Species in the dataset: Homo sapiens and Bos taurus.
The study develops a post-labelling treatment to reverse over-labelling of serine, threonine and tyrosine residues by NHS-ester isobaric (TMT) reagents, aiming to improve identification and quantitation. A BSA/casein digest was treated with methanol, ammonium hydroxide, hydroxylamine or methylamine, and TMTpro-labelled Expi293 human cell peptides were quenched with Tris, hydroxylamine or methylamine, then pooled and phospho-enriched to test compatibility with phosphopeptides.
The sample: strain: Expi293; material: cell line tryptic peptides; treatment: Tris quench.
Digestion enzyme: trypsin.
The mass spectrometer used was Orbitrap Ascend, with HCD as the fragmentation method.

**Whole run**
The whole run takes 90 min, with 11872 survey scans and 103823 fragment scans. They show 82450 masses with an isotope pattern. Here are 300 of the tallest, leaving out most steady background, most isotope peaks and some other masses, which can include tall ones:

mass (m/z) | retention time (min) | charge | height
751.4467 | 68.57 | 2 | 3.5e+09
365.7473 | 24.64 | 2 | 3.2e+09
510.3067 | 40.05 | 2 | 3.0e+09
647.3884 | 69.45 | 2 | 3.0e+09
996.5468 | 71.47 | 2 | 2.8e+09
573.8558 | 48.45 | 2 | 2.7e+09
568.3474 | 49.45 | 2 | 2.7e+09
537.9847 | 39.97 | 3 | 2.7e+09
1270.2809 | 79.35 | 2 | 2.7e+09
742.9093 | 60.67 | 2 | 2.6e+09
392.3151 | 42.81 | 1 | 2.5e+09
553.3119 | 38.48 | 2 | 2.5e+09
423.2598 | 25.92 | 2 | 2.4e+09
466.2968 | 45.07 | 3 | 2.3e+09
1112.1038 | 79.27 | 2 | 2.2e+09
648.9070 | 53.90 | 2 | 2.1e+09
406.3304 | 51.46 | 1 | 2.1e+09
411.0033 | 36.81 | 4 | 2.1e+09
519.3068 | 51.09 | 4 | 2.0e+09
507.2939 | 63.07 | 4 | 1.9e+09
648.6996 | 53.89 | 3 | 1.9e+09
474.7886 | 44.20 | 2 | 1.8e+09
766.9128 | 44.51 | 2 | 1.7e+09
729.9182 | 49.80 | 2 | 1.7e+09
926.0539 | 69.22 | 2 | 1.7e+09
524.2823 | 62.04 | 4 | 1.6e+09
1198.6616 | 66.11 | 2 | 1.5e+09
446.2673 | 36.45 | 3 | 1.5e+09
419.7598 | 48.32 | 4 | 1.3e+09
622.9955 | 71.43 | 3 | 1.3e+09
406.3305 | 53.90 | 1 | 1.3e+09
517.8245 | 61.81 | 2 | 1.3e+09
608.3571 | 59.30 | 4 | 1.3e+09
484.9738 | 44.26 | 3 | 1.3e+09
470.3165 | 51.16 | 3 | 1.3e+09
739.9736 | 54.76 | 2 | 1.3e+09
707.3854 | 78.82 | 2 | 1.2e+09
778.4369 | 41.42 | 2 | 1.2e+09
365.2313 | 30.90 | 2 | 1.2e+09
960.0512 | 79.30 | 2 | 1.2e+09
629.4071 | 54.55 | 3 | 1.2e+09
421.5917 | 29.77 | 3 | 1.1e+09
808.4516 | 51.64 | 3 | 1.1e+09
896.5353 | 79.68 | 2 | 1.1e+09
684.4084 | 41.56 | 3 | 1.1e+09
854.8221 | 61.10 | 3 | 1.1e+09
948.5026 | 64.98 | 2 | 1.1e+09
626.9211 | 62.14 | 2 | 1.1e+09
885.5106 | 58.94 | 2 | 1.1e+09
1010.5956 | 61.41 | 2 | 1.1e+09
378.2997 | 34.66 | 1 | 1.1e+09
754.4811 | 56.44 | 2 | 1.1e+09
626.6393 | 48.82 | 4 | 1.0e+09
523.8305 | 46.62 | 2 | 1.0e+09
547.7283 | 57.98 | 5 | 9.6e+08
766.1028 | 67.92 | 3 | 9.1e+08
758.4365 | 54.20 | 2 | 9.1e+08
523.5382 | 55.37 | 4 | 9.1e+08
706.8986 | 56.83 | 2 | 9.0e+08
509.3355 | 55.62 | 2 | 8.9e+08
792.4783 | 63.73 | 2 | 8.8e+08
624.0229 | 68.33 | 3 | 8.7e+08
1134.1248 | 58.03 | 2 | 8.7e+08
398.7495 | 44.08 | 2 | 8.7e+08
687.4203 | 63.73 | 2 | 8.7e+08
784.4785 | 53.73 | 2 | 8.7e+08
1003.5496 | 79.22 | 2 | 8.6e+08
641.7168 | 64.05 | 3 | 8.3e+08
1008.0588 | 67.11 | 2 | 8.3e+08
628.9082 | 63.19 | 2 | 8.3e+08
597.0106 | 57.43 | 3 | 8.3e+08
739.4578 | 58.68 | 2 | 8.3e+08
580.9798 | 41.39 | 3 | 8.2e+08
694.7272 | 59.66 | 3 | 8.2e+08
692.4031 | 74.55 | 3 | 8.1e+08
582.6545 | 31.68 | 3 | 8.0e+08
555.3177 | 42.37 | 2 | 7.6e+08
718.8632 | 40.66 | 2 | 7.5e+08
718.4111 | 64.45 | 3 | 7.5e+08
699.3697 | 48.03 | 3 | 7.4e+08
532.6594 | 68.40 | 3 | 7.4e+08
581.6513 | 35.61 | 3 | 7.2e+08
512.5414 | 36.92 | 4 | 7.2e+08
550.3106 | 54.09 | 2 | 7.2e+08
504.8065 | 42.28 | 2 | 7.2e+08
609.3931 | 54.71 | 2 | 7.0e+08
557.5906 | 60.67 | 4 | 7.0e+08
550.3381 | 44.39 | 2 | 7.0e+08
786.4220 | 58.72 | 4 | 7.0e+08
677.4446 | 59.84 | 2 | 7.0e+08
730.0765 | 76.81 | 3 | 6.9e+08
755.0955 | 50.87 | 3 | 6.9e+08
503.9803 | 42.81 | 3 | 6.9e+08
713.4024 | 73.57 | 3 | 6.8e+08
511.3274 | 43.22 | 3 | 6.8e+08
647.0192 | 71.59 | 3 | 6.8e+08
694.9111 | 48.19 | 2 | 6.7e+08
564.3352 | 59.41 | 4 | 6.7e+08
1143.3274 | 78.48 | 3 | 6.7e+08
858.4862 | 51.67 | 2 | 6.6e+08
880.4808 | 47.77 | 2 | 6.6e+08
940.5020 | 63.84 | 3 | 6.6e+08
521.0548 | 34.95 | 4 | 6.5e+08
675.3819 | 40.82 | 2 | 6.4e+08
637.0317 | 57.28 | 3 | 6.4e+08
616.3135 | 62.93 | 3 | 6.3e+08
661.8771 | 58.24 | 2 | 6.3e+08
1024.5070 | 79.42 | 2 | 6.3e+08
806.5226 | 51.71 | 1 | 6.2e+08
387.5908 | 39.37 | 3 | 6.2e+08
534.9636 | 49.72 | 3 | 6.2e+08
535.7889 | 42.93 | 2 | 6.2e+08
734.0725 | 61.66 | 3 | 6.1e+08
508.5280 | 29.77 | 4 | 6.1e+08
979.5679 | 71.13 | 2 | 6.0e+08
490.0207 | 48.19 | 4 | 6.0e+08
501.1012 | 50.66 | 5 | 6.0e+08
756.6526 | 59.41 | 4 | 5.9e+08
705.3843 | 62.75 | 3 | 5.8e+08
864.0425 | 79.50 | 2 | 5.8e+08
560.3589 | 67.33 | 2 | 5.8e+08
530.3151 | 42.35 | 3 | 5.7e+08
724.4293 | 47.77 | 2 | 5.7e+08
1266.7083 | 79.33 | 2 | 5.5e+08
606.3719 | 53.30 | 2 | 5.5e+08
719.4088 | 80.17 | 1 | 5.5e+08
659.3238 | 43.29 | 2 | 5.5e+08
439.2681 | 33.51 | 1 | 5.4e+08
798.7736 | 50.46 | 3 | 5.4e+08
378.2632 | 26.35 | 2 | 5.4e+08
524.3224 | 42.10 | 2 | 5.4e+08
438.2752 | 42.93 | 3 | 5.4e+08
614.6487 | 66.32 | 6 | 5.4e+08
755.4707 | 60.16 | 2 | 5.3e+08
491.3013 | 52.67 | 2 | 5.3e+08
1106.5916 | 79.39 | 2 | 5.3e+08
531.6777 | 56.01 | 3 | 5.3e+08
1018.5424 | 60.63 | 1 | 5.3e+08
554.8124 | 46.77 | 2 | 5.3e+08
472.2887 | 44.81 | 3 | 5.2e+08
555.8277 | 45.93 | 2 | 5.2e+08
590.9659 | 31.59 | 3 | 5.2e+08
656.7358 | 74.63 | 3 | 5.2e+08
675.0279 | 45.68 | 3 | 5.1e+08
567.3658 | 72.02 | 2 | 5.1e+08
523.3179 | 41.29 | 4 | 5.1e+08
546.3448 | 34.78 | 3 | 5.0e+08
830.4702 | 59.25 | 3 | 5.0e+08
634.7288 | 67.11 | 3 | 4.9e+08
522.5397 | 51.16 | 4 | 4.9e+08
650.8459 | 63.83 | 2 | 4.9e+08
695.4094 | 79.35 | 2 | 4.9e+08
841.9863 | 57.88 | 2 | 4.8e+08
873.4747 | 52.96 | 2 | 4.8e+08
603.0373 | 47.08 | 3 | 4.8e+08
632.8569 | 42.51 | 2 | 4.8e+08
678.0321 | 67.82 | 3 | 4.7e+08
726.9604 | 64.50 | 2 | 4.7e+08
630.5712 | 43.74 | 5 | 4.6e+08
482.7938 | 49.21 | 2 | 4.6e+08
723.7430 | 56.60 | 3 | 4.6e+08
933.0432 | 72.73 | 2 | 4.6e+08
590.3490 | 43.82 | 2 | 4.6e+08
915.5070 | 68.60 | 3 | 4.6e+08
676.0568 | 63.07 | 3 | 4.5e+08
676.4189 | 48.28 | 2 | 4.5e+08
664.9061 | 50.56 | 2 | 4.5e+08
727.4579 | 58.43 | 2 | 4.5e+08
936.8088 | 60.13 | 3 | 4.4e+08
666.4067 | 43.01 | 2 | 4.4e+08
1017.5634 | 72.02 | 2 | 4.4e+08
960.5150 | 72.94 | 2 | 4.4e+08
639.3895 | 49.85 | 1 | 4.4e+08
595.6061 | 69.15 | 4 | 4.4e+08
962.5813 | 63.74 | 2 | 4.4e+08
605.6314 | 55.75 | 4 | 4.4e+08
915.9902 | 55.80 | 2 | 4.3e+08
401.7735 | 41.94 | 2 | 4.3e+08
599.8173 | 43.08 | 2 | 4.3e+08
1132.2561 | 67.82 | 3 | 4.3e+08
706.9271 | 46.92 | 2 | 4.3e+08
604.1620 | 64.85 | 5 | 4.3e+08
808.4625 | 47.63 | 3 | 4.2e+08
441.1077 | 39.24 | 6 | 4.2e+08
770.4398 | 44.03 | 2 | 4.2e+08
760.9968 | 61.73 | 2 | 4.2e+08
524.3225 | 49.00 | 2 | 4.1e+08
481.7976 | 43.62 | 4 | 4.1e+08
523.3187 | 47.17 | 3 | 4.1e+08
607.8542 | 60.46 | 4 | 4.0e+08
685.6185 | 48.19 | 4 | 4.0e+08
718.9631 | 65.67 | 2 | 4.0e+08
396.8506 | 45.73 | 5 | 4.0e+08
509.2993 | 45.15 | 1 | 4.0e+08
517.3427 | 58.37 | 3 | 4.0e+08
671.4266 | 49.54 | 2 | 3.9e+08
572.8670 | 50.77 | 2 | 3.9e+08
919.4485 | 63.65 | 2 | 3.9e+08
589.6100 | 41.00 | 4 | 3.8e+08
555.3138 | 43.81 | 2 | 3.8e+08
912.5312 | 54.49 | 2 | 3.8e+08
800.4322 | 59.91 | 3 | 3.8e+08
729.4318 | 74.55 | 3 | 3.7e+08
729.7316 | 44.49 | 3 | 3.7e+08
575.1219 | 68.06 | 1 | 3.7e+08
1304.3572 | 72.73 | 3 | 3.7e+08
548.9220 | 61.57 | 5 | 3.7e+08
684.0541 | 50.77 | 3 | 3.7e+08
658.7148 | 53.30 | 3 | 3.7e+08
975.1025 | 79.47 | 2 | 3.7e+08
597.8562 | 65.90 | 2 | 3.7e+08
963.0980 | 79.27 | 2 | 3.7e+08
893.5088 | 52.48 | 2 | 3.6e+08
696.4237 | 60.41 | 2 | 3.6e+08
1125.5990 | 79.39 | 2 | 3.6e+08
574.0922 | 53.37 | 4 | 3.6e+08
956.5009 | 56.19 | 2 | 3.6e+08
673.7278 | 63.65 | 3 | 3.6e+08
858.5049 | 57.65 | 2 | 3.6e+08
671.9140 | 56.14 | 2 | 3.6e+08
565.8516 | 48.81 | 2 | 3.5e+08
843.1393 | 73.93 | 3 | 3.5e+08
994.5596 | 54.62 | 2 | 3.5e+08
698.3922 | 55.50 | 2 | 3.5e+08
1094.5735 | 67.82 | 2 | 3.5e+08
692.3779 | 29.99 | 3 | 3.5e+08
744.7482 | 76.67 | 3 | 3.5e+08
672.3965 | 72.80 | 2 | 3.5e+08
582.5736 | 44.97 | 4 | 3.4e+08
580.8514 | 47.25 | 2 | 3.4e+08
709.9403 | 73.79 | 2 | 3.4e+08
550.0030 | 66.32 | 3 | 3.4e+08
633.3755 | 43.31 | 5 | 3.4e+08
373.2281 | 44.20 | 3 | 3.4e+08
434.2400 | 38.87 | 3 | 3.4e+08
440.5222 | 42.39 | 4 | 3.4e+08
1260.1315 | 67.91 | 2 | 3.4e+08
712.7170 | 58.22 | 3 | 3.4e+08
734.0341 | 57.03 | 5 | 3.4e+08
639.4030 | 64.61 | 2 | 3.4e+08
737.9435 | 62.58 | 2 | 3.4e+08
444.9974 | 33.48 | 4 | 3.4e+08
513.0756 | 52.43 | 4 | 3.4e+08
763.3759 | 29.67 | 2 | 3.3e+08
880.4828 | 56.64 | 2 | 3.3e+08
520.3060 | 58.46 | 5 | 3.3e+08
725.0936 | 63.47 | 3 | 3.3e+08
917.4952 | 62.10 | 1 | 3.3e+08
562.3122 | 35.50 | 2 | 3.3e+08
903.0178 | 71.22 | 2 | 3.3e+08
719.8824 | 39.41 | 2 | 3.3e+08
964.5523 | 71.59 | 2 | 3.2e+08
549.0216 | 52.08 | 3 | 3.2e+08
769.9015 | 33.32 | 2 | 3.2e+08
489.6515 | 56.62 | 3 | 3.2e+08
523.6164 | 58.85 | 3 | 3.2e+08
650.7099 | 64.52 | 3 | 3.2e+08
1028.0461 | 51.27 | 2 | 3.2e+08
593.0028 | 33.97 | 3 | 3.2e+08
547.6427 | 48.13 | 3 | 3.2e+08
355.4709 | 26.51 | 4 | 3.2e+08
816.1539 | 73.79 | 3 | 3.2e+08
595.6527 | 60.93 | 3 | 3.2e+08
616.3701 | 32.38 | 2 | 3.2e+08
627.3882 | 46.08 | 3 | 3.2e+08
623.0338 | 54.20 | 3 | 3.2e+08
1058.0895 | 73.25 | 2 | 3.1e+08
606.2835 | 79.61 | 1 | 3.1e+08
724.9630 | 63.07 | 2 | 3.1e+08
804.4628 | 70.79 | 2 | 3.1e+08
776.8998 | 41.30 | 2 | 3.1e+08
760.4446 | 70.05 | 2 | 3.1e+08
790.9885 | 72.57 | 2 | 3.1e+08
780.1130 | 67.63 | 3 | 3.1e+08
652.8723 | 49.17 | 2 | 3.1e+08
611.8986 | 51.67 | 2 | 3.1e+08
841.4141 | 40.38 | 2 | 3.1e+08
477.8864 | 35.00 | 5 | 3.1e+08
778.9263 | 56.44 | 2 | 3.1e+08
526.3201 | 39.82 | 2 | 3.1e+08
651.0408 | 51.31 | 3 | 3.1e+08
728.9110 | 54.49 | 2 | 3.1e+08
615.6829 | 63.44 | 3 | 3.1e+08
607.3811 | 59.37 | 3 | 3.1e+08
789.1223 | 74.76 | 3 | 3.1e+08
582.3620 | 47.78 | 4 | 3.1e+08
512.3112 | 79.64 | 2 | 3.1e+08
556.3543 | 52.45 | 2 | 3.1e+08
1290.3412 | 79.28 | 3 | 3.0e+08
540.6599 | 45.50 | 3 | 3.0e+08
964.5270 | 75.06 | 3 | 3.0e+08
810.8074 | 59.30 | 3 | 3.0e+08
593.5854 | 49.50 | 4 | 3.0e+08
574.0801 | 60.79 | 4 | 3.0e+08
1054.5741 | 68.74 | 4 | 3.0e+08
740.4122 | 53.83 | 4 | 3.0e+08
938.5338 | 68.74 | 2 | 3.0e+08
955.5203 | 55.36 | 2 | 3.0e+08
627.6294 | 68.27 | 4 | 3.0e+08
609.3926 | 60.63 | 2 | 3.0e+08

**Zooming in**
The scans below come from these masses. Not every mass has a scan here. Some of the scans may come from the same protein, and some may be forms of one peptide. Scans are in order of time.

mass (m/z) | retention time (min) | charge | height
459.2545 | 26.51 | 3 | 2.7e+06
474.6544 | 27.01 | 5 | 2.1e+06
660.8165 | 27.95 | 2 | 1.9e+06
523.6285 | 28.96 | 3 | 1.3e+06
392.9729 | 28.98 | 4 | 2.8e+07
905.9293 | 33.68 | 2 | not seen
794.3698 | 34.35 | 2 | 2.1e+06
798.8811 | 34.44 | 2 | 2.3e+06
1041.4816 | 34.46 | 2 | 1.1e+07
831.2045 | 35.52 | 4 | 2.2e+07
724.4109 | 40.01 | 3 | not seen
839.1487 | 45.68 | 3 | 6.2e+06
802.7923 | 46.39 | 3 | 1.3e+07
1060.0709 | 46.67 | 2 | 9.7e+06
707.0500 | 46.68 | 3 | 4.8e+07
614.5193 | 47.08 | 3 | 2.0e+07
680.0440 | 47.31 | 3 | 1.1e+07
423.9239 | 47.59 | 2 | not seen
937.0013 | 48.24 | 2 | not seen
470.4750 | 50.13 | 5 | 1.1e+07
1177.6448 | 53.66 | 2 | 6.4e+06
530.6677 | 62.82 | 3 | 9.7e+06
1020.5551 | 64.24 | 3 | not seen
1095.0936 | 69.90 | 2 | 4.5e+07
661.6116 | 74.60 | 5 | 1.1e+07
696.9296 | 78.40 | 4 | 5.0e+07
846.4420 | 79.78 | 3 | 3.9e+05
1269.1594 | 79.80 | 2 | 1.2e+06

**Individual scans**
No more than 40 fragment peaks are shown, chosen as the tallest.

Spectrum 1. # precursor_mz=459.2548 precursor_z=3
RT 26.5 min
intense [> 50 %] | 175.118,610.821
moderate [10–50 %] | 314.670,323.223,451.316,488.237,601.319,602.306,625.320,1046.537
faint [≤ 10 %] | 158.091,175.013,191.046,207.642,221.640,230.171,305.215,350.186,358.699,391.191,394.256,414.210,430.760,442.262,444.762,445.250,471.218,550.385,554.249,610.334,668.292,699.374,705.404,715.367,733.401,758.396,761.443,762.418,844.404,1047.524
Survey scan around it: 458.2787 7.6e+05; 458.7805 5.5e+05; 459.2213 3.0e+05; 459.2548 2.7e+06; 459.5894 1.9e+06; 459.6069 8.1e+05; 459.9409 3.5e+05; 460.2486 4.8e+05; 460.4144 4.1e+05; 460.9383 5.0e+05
Peptide candidates: {"(+304.21)-ARENIPTDR": "confident"}
Annotated peaks:
158.09 y1-NH3
175.12 y1
391.19 y3
444.76 b5++
471.22 y4-NH3
488.24 y4
601.32 y5
715.37 y6
758.40 b4-NH3
844.40 y7

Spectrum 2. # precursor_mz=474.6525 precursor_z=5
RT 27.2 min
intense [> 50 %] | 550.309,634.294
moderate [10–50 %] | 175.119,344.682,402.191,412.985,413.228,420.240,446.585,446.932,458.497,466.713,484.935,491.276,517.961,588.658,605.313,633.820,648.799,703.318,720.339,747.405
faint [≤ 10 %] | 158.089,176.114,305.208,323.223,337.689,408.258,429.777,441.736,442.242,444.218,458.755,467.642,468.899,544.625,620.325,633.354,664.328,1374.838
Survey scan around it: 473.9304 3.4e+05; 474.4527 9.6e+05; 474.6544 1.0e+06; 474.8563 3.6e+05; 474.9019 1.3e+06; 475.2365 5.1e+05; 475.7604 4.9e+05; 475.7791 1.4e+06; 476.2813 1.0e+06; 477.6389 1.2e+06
Peptide candidates: {"(+304.21)-DANDPVDDRHAPPGK(+304.21)R isolated at M+1": "confident"}
Annotated peaks:
158.09 y1-NH3
175.12 y1
408.26 y8+++
420.24 b1
429.78 y5++
484.94 y10+++
491.28 b2
517.96 y11+++
550.31 y12+++
588.66 y13+++
605.31 b3
703.32 b4-NH3
720.34 b4

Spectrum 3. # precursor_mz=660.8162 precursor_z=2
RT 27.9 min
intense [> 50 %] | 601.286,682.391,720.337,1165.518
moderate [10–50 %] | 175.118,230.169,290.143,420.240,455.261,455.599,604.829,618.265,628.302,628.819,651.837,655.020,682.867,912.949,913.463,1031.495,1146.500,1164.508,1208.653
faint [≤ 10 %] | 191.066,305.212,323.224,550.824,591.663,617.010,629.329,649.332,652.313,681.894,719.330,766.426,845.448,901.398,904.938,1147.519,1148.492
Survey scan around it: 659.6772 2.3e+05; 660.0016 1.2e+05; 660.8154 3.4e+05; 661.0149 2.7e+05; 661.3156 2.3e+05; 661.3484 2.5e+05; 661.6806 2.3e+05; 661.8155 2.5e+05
Peptide candidates: {"(+304.21)-DANDPVDDR": "fairly confident"}
Annotated peaks:
175.12 y1
290.14 y2
305.21 intact tag
420.24 b1
601.29 y5
652.31 parent-NH3++
720.34 b4
901.40 y8
1031.50 b7

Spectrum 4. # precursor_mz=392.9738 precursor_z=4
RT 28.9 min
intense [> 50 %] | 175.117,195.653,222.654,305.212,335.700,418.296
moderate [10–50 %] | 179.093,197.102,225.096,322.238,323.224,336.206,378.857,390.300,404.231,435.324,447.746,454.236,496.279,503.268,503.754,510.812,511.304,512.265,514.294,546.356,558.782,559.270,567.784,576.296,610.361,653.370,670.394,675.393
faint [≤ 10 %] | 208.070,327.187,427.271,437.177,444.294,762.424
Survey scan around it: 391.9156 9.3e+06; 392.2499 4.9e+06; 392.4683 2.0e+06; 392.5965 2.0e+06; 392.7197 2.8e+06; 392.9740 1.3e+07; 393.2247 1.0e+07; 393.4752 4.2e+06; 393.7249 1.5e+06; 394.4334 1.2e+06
Peptide candidates: {"(+304.21)-IQESHPELRR": "confident"}
Annotated peaks:
175.12 y1
197.10 int SH-CO
222.65 y3++
225.10 int SH
305.21 intact tag
327.19 y5-NH3++
335.70 y5++
390.30 a1
404.23 y6++
418.30 b1
427.27 y3-NH3
444.29 y3
447.75 y7++
503.27 y8-H2O++
503.75 y8-NH3++
512.27 y8++
546.36 b2
567.78 y9-NH3++
576.30 y9++
653.37 y5-NH3
670.39 y5
675.39 b3
762.42 b4

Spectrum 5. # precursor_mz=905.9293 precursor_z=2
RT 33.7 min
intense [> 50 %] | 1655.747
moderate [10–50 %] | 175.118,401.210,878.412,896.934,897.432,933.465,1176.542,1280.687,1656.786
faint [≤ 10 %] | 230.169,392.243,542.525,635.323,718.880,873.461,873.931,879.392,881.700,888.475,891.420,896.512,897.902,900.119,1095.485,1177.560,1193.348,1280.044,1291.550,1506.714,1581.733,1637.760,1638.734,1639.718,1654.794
Peptide candidates: {"(+304.21)-SQDQDSEVNELSR": "fairly confident"}
Annotated peaks:
175.12 y1
392.24 b1
635.32 b3
878.41 b5
896.93 parent-H2O++
897.43 parent-H2O++ 13C
933.47 y8
1176.54 y10

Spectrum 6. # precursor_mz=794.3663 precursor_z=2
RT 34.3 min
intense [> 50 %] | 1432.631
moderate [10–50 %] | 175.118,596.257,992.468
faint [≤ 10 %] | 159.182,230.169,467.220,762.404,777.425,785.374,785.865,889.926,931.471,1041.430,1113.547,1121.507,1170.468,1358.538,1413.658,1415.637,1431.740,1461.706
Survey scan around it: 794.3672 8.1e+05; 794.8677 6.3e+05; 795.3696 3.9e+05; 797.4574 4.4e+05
Peptide candidates: {"(+304.21)-LESENDEYER": "confident"}
Annotated peaks:
175.12 y1
467.22 y3
596.26 y4
785.37 parent-H2O++
785.87 parent-NH3++
992.47 b6
1041.43 y8
1121.51 b7
1170.47 y9
1413.66 b9

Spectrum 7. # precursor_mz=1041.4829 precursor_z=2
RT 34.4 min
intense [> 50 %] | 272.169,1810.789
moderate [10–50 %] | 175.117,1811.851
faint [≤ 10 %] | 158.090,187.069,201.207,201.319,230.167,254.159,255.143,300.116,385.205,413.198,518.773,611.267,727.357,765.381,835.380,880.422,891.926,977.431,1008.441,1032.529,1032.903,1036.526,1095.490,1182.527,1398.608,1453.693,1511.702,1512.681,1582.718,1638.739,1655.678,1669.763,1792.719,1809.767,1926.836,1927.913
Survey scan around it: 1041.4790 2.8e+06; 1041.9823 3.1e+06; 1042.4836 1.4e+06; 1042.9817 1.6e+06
Peptide candidates: {"(+42.01)-AADISESSGADC(+57.02)K(+304.21)GDPR": "fairly confident"}
Annotated peaks:
158.09 y1-NH3
175.12 y1
187.07 int AD
254.16 y2-H2O
255.14 y2-NH3
272.17 y2
300.12 b3
385.21 a4
413.20 b4
611.27 b6-H2O
765.38 int DC(+57.02)K(+304.21)G
835.38 y13++
891.93 y14++
1453.69 y11
1582.72 y12
1638.74 b13
1669.76 y13
1810.79 b15

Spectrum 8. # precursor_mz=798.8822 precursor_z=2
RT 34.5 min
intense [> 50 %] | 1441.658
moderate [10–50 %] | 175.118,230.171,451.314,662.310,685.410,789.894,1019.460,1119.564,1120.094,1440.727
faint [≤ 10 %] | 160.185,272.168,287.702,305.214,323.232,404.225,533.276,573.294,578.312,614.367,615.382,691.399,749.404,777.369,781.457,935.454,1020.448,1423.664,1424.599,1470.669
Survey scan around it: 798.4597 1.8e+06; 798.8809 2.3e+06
Peptide candidates: {"(+304.21)-ASDLEDEESAAR": "confident"}
Annotated peaks:
175.12 y1
305.21 intact tag
404.23 y4
533.28 y5
578.31 b3
662.31 y6
691.40 b4
789.89 parent-H2O++
935.45 b6
1019.46 y9

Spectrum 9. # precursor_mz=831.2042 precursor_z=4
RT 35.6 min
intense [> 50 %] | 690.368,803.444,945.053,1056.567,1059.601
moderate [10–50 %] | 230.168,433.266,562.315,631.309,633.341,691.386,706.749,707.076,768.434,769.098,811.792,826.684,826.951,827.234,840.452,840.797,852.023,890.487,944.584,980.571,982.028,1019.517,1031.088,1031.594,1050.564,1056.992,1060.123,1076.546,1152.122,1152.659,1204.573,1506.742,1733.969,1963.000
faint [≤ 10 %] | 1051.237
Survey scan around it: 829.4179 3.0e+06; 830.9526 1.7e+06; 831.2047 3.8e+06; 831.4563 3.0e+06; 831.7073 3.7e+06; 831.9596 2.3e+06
Peptide candidates: {"(+304.21)-QEAGISEGQGTAGEEEEK(+304.21)K(+304.21)K(+304.21)": "confident"}
Annotated peaks:
433.27 b1
562.32 b2
633.34 b3
690.37 b4
691.39 int EEK(+304.21)
706.75 y11+++
768.43 y13+++
803.44 b5
826.95 parent-NH3++++
840.45 y15+++
852.02 y6++
890.49 b6
945.05 y8++
980.57 y9++
1019.52 b7
1031.09 y10++
1031.59 y10++ 13C
1059.60 y11++
1076.55 b8
1152.12 y13++

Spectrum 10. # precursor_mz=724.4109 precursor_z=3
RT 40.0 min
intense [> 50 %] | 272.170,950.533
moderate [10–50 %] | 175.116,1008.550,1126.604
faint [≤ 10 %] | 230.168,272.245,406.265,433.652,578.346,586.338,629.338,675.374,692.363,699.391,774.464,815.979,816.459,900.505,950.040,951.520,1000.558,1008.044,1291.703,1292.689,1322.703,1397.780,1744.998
Peptide candidates: {"(+304.21)-TTAPVPEPTK(+304.21)PGDPR": "confident"}
Annotated peaks:
175.12 y1
272.17 y2
406.27 b1
578.35 b3
586.34 y8++
699.39 y10++
774.46 b5
815.98 b10++
900.51 int PTK(+304.21)PGD
950.53 b13++
1000.56 b7
1397.78 y10

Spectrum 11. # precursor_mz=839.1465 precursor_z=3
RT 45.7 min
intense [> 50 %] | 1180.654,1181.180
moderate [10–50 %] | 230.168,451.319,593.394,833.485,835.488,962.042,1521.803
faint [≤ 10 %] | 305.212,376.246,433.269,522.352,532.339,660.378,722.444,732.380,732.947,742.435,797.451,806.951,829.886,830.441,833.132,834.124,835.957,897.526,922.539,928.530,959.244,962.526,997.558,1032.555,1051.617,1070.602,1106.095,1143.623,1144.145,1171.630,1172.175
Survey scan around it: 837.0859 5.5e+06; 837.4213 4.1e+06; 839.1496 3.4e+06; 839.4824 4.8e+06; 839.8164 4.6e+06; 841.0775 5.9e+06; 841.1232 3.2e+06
Peptide candidates: {"(+304.21)-AGVQSVGEK(+304.21)ESLEAAK(+304.21)": "confident"}
Annotated peaks:
305.21 intact tag
376.25 b1
433.27 b2
451.32 y1
522.35 y2
532.34 b3
593.39 y3
722.44 y4
732.95 b9++
797.45 b10++
833.49 parent-NH3+++
835.49 y10++
897.53 b12++
922.54 y6
928.53 y12++
962.04 b13++
997.56 b14++
1032.56 b8
1070.60 y15++

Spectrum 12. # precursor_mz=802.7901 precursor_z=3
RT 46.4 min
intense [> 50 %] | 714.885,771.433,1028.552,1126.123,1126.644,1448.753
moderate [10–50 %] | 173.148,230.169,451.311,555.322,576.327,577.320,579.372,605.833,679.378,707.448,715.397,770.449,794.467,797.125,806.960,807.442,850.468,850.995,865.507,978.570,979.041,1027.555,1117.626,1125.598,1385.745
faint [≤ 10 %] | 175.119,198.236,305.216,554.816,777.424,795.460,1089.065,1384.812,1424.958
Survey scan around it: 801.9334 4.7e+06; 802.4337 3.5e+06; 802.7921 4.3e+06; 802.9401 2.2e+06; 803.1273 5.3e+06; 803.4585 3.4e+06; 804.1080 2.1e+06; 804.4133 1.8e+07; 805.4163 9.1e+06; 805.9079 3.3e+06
Peptide candidates: {"(+304.21)-EK(+304.21)QDTFALASQQK(+304.21)": "confident"}
Annotated peaks:
451.31 y1
555.32 b4++
579.37 y2
679.38 b6++
707.45 y3
714.89 b7++
771.43 b8++
777.42 y4-NH3
794.47 y4
797.13 parent-NH3+++
806.96 b9++
850.47 b10++
865.51 y5
978.57 y12-NH3++

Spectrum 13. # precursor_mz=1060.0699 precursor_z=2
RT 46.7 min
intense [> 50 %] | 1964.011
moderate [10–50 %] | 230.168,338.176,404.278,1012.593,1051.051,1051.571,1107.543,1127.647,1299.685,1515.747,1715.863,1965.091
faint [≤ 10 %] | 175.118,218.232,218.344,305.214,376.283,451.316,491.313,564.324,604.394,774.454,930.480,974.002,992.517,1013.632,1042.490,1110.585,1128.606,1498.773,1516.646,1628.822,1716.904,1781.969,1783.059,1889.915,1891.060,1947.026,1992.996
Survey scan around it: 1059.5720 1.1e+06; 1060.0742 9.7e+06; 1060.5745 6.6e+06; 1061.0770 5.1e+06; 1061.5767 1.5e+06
Peptide candidates: {"(+304.21)-VSISEGDDK(+304.21)IEYR": "confident"}
Annotated peaks:
175.12 y1
305.21 intact tag
338.18 y2
376.28 a1
404.28 b1
491.31 b2
564.32 y6++
604.39 b3
992.52 b7
1012.59 y5
1051.05 parent-H2O++
1051.57 parent-NH3++
1107.54 b8
1110.59 y6-NH3
1127.65 y6
1299.69 y8
1515.75 y10
1628.82 y11
1715.86 y12
1781.97 b11

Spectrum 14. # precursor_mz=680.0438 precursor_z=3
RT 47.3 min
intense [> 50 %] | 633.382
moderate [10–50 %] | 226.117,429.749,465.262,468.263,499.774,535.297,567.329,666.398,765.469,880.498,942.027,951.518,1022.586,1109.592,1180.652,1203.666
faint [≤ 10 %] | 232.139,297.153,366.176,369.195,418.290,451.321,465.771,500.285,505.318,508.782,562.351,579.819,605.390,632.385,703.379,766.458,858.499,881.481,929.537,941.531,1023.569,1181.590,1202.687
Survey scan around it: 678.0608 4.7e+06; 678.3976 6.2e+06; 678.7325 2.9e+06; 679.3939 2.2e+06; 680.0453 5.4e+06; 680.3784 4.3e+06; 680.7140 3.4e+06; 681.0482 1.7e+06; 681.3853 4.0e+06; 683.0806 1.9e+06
Peptide candidates: {"(+304.21)-LSGAPQASAADVVVVHGR": "confident"}
Annotated peaks:
226.12 int PQ
232.14 y2
297.15 int APQ
369.20 y3
418.29 b1
468.26 y4
505.32 b2
562.35 b3
567.33 y5
605.39 a4
633.38 b4
666.40 y6
703.38 y14++
765.47 y7
858.50 b6
880.50 y8
929.54 b7
951.52 y9
1022.59 y10
1109.59 y11
1180.65 y12

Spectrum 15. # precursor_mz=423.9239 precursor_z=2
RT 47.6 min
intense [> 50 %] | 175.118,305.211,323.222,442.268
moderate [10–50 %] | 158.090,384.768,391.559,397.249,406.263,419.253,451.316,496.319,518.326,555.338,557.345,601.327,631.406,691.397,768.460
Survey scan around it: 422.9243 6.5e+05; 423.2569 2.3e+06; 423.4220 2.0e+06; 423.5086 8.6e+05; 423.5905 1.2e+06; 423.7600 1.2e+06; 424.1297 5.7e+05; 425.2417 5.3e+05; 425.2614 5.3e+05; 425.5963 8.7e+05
Peptide candidates: no peptide assigned

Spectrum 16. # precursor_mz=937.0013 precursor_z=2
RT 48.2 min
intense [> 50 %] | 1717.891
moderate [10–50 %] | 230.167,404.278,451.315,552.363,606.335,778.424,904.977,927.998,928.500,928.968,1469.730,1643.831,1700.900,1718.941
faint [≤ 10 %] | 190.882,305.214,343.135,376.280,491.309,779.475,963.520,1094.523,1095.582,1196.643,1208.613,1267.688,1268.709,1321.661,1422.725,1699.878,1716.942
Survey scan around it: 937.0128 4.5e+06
Peptide candidates: {"(+304.21)-VSDATGQMNLTK(+304.21)": "fairly confident"}
Annotated peaks:
376.28 a1
404.28 b1
451.32 y1
491.31 b2
552.36 y2
606.34 b3
778.42 b5
928.00 parent-H2O++
928.50 parent-NH3++
1094.52 b8
1196.64 y8
1267.69 y9
1321.66 b10
1422.73 b11
1469.73 y11

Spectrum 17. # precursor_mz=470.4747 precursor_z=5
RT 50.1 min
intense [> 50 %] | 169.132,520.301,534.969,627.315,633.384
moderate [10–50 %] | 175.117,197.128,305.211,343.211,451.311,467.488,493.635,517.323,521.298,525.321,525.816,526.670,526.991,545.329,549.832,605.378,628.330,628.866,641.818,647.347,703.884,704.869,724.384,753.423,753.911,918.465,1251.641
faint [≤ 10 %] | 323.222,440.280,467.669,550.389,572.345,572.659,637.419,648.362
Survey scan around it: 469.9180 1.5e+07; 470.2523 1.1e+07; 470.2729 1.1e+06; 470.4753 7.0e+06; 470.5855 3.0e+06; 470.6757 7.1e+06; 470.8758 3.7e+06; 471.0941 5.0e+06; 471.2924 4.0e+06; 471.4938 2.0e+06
Peptide candidates: {"(+304.21)-TNIIPVIEDARHPHK(+304.21)": "confident"}
Annotated peaks:
169.13 int PV-CO
197.13 int PV
305.21 intact tag
451.31 y1
520.30 b2
534.97 y11+++
572.66 y12+++
633.38 b3
647.35 y8++
703.88 y9++
753.42 y10++

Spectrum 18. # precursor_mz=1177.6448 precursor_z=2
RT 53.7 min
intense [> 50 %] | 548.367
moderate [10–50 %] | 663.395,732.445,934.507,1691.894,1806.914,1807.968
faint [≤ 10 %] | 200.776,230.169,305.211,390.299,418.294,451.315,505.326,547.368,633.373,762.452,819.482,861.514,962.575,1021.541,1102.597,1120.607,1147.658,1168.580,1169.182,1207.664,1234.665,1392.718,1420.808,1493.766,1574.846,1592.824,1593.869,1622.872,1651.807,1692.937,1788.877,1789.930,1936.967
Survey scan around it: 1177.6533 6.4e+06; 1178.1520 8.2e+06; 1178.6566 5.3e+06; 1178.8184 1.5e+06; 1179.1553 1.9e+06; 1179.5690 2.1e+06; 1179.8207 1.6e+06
Peptide candidates: {"(+304.21)-LSQVSDSVSGQTVVDPK(+304.21)": "confident"}
Annotated peaks:
305.21 intact tag
390.30 a1
418.29 b1
451.32 y1
505.33 b2
548.37 y2
663.40 y3
732.45 b4
762.45 y4
819.48 b5
934.51 b6
962.58 y6
1021.54 b7
1102.60 b8-H2O
1120.61 b8
1147.66 y8
1392.72 b11
1493.77 b12
1592.82 b13
1691.89 b14
1806.91 b15

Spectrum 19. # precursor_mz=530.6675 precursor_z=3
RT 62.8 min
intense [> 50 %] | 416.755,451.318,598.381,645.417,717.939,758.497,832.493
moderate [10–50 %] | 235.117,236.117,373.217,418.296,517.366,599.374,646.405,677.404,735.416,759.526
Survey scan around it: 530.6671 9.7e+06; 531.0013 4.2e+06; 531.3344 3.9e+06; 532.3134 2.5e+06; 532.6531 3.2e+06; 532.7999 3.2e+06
Peptide candidates: {"(+304.21)-LVQIPHFK(+304.21)": "confident"}
Annotated peaks:
235.12 int PH
416.76 y4++
418.30 b1
451.32 y1
517.37 b2
598.38 y2
645.42 b3
758.50 b4
832.49 y4

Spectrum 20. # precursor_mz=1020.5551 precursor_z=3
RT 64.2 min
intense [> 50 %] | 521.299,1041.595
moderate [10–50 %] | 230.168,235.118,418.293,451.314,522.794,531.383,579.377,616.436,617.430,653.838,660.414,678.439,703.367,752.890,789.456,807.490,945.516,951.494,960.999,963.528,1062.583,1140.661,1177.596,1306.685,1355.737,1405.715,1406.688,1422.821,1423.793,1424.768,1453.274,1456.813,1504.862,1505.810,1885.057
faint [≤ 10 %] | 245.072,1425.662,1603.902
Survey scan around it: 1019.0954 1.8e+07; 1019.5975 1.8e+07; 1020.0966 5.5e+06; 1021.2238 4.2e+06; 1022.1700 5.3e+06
Peptide candidates: {"(+304.21)-LIEESSVDEVVVTNTVPHEVQK(+304.21)": "confident"}
Annotated peaks:
235.12 int PH
245.07 int DE
418.29 b1
451.31 y1
521.30 y6++
531.38 b2
579.38 y2
660.41 b3
678.44 y3
789.46 b4
807.49 y4
945.52 b6-H2O
963.53 b6
1041.60 y6
1062.58 b7
1140.66 y7
1177.60 b8
1306.69 b9
1355.74 y9
1405.72 b10
1456.81 y10
1603.90 b12

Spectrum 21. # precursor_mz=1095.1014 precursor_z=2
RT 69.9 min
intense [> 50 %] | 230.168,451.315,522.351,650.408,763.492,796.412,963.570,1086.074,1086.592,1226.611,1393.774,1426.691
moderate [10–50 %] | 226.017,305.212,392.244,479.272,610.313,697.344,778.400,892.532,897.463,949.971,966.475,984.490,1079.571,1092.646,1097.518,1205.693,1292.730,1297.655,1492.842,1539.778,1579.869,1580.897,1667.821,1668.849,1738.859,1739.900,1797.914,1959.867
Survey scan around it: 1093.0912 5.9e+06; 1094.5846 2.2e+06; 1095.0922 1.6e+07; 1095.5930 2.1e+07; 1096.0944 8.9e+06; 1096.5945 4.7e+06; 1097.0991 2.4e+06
Peptide candidates: {"(+304.21)-SSMSVTSLEAELQAK(+304.21)": "fairly confident"}
Annotated peaks:
305.21 intact tag
392.24 b1
451.32 y1
479.27 b2
522.35 y2
610.31 b3
650.41 y3
697.34 b4
763.49 y4
778.40 b5-H2O
796.41 b5
892.53 y5
897.46 b6
963.57 y6
966.48 b7-H2O
984.49 b7
1079.57 b8-H2O
1205.69 y8
1226.61 b9
1292.73 y9
1297.66 b10
1393.77 y10
1426.69 b11
1492.84 y11
1539.78 b12
1579.87 y12
1667.82 b13
1738.86 b14

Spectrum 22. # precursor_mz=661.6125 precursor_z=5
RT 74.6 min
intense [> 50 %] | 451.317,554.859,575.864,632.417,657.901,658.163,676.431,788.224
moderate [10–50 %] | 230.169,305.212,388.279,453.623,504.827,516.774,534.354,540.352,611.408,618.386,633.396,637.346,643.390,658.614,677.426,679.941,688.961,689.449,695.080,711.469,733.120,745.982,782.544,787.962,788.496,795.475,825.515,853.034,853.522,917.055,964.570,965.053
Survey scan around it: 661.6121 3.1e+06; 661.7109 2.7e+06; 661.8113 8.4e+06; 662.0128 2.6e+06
Peptide candidates: {"(+304.21)-SK(+304.21)LAAAILGGVDQIHIK(+304.21)PGAK(+304.21)": "confident"}
Annotated peaks:
305.21 intact tag
451.32 y1
453.62 y7+++
540.35 b5++
554.86 y5++
575.86 b6++
611.41 y6++
632.42 b7++
643.39 y13+++
676.43 y4
679.94 y7++
688.96 b8++
695.08 b15+++
745.98 b10++
853.03 b12++
917.06 b13++
964.57 y13++

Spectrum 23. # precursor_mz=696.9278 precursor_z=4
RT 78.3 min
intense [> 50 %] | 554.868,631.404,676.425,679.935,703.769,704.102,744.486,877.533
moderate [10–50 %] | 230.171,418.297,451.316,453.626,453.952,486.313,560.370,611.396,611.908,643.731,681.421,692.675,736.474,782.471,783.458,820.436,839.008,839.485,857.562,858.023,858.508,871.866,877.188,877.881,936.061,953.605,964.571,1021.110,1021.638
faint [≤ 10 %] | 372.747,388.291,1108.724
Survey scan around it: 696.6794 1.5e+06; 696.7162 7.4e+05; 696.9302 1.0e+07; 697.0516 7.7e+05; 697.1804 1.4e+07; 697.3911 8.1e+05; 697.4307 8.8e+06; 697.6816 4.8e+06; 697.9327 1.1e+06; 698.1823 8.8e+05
Against scan 22, this peptide measures about 519.34 Da lighter. The peaks in common include scan 22's y1, y4, y5++, y6++, y7++, y7+++ and y13++.
Peptide candidates: {"(+304.21)-LAAAILGGVDQIHIK(+304.21)PGAK(+304.21)": "confident"}
Annotated peaks:
418.30 b1
451.32 y1
453.63 y7+++
554.87 y5++
560.37 b3
611.40 y6++
631.40 b4
676.43 y4
679.94 y7++
692.68 parent-NH3++++
703.77 b15+++
704.10 b15+++ 13C
736.47 y8++
744.49 b5
782.47 b13++
839.01 b14++
857.56 b6
858.02 y10++
936.06 y12++
953.61 b8-H2O
964.57 y13++
1021.11 y14++
1108.72 y5

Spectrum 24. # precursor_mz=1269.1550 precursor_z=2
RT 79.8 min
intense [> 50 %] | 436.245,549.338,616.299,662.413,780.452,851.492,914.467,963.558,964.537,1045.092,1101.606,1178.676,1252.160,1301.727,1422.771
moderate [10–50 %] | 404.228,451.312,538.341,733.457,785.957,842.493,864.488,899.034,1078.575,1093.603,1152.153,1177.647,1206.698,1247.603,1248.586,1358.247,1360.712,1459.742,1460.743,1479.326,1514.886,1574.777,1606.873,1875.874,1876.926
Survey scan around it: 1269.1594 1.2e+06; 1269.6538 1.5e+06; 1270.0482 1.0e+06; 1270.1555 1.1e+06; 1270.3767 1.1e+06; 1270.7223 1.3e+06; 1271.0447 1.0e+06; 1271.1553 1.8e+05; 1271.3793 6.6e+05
Peptide candidates: {"(+304.21)-MLIAMVDVIFADVAQPDQTR": "confident"}
Annotated peaks:
404.23 y3
436.25 b1
549.34 b2
616.30 y5
662.41 b3
733.46 b4
864.49 b5
914.47 y8
963.56 b6
1078.58 b7
1177.65 b8
1247.60 y11
1360.71 y12
1459.74 y13
1460.74 y13 13C
1574.78 y14

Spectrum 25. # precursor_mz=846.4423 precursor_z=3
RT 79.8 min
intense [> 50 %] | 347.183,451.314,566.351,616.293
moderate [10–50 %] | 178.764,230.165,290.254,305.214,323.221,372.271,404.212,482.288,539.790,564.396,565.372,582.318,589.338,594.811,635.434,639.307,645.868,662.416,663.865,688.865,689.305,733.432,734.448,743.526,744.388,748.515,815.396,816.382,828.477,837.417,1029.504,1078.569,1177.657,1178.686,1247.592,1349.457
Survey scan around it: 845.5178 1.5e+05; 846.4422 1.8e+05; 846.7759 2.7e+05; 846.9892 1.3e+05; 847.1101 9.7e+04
Same neutral mass as scan 24, in a different charge state and at about the same time. Shared peaks include that scan's b3, b7, b8, y5 and y11.
Peptide candidates: {"(+304.21)-MLIAMVDVIFADVAQPDQTR": "fairly confident"}
Annotated peaks:
305.21 intact tag
616.29 y5
662.42 b3
815.40 y7
837.42 y15++
1029.50 y9
1078.57 b7
1177.66 b8
1247.59 y11

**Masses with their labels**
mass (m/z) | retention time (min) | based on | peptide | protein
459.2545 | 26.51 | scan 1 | (+304.21)-ARENIPTDR | PRPF6
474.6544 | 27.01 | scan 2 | (+304.21)-DANDPVDDRHAPPGK(+304.21)R isolated at M+1 | PRPF6
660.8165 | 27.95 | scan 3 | (+304.21)-DANDPVDDR | PRPF6
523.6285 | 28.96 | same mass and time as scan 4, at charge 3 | (+304.21)-IQESHPELRR | SFXN1
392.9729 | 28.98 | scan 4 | (+304.21)-IQESHPELRR | SFXN1
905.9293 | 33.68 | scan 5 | (+304.21)-SQDQDSEVNELSR | ZC3H18
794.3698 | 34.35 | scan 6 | (+304.21)-LESENDEYER | PRPF6
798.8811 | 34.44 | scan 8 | (+304.21)-ASDLEDEESAAR | ZC3H18
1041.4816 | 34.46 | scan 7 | (+42.01)-AADISESSGADC(+57.02)K(+304.21)GDPR | DENR
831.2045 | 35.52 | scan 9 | (+304.21)-QEAGISEGQGTAGEEEEK(+304.21)K(+304.21)K(+304.21) | DENR
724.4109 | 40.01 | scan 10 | (+304.21)-TTAPVPEPTK(+304.21)PGDPR | ZC3H18
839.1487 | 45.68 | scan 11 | (+304.21)-AGVQSVGEK(+304.21)ESLEAAK(+304.21) | ZC3H18
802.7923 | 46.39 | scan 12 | (+304.21)-EK(+304.21)QDTFALASQQK(+304.21) | ACAA1
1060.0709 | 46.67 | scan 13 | (+304.21)-VSISEGDDK(+304.21)IEYR | FBL
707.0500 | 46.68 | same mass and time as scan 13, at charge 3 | (+304.21)-VSISEGDDK(+304.21)IEYR | FBL
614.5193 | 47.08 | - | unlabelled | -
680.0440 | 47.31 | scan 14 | (+304.21)-LSGAPQASAADVVVVHGR | ACAA1
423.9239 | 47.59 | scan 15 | unlabelled | -
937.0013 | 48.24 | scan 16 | (+304.21)-VSDATGQMNLTK(+304.21) | CAPG
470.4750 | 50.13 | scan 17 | (+304.21)-TNIIPVIEDARHPHK(+304.21) | FBL
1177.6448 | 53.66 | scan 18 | (+304.21)-LSQVSDSVSGQTVVDPK(+304.21) | PRPF6
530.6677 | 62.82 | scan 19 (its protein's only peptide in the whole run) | (+304.21)-LVQIPHFK(+304.21) | ZPR1 (or a close relative) (rests on one peptide)
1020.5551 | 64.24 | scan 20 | (+304.21)-LIEESSVDEVVVTNTVPHEVQK(+304.21) | PRPSAP1
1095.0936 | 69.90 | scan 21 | (+304.21)-SSMSVTSLEAELQAK(+304.21) | SFXN1
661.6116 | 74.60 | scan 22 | (+304.21)-SK(+304.21)LAAAILGGVDQIHIK(+304.21)PGAK(+304.21) | FBL
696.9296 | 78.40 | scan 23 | (+304.21)-LAAAILGGVDQIHIK(+304.21)PGAK(+304.21) | FBL
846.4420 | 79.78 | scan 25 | (+304.21)-MLIAMVDVIFADVAQPDQTR | FBL
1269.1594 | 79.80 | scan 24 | (+304.21)-MLIAMVDVIFADVAQPDQTR | FBL

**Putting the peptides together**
- Scans 1, 2, 3, 6 and 18: 5 peptides of Pre-mRNA-processing factor 6 (PRPF6, O94906). These scans cover residues 39-54, 255-271, 456-464 and 651-660 of its 941 residues.
- Scans 4 and 21: 2 peptides of Sideroflexin-1 (SFXN1, Q9H9B4). These scans cover residues 291-315 of its 322 residues.
- Scans 5, 8, 10 and 11: 4 peptides of Zinc finger CCCH domain-containing protein 18 (ZC3H18, Q86VM9). These scans cover residues 45-56, 78-90, 169-184 and 652-666 of its 953 residues.
- Scans 7 and 9: 2 peptides of Density-regulated protein (DENR, O43583). These scans cover residues 2-18 and 76-95 of its 198 residues.
- Scans 12 and 14: 2 peptides of 3-ketoacyl-CoA thiolase, peroxisomal (ACAA1, P09110). These scans cover residues 27-44 and 197-209 of its 424 residues.
- Scans 13, 17, 22, 23, 24 and 25: 5 peptides of rRNA 2'-O-methyltransferase fibrillarin (FBL, P22087). These scans cover residues 123-135, 142-162, 208-222 and 225-244 of its 321 residues.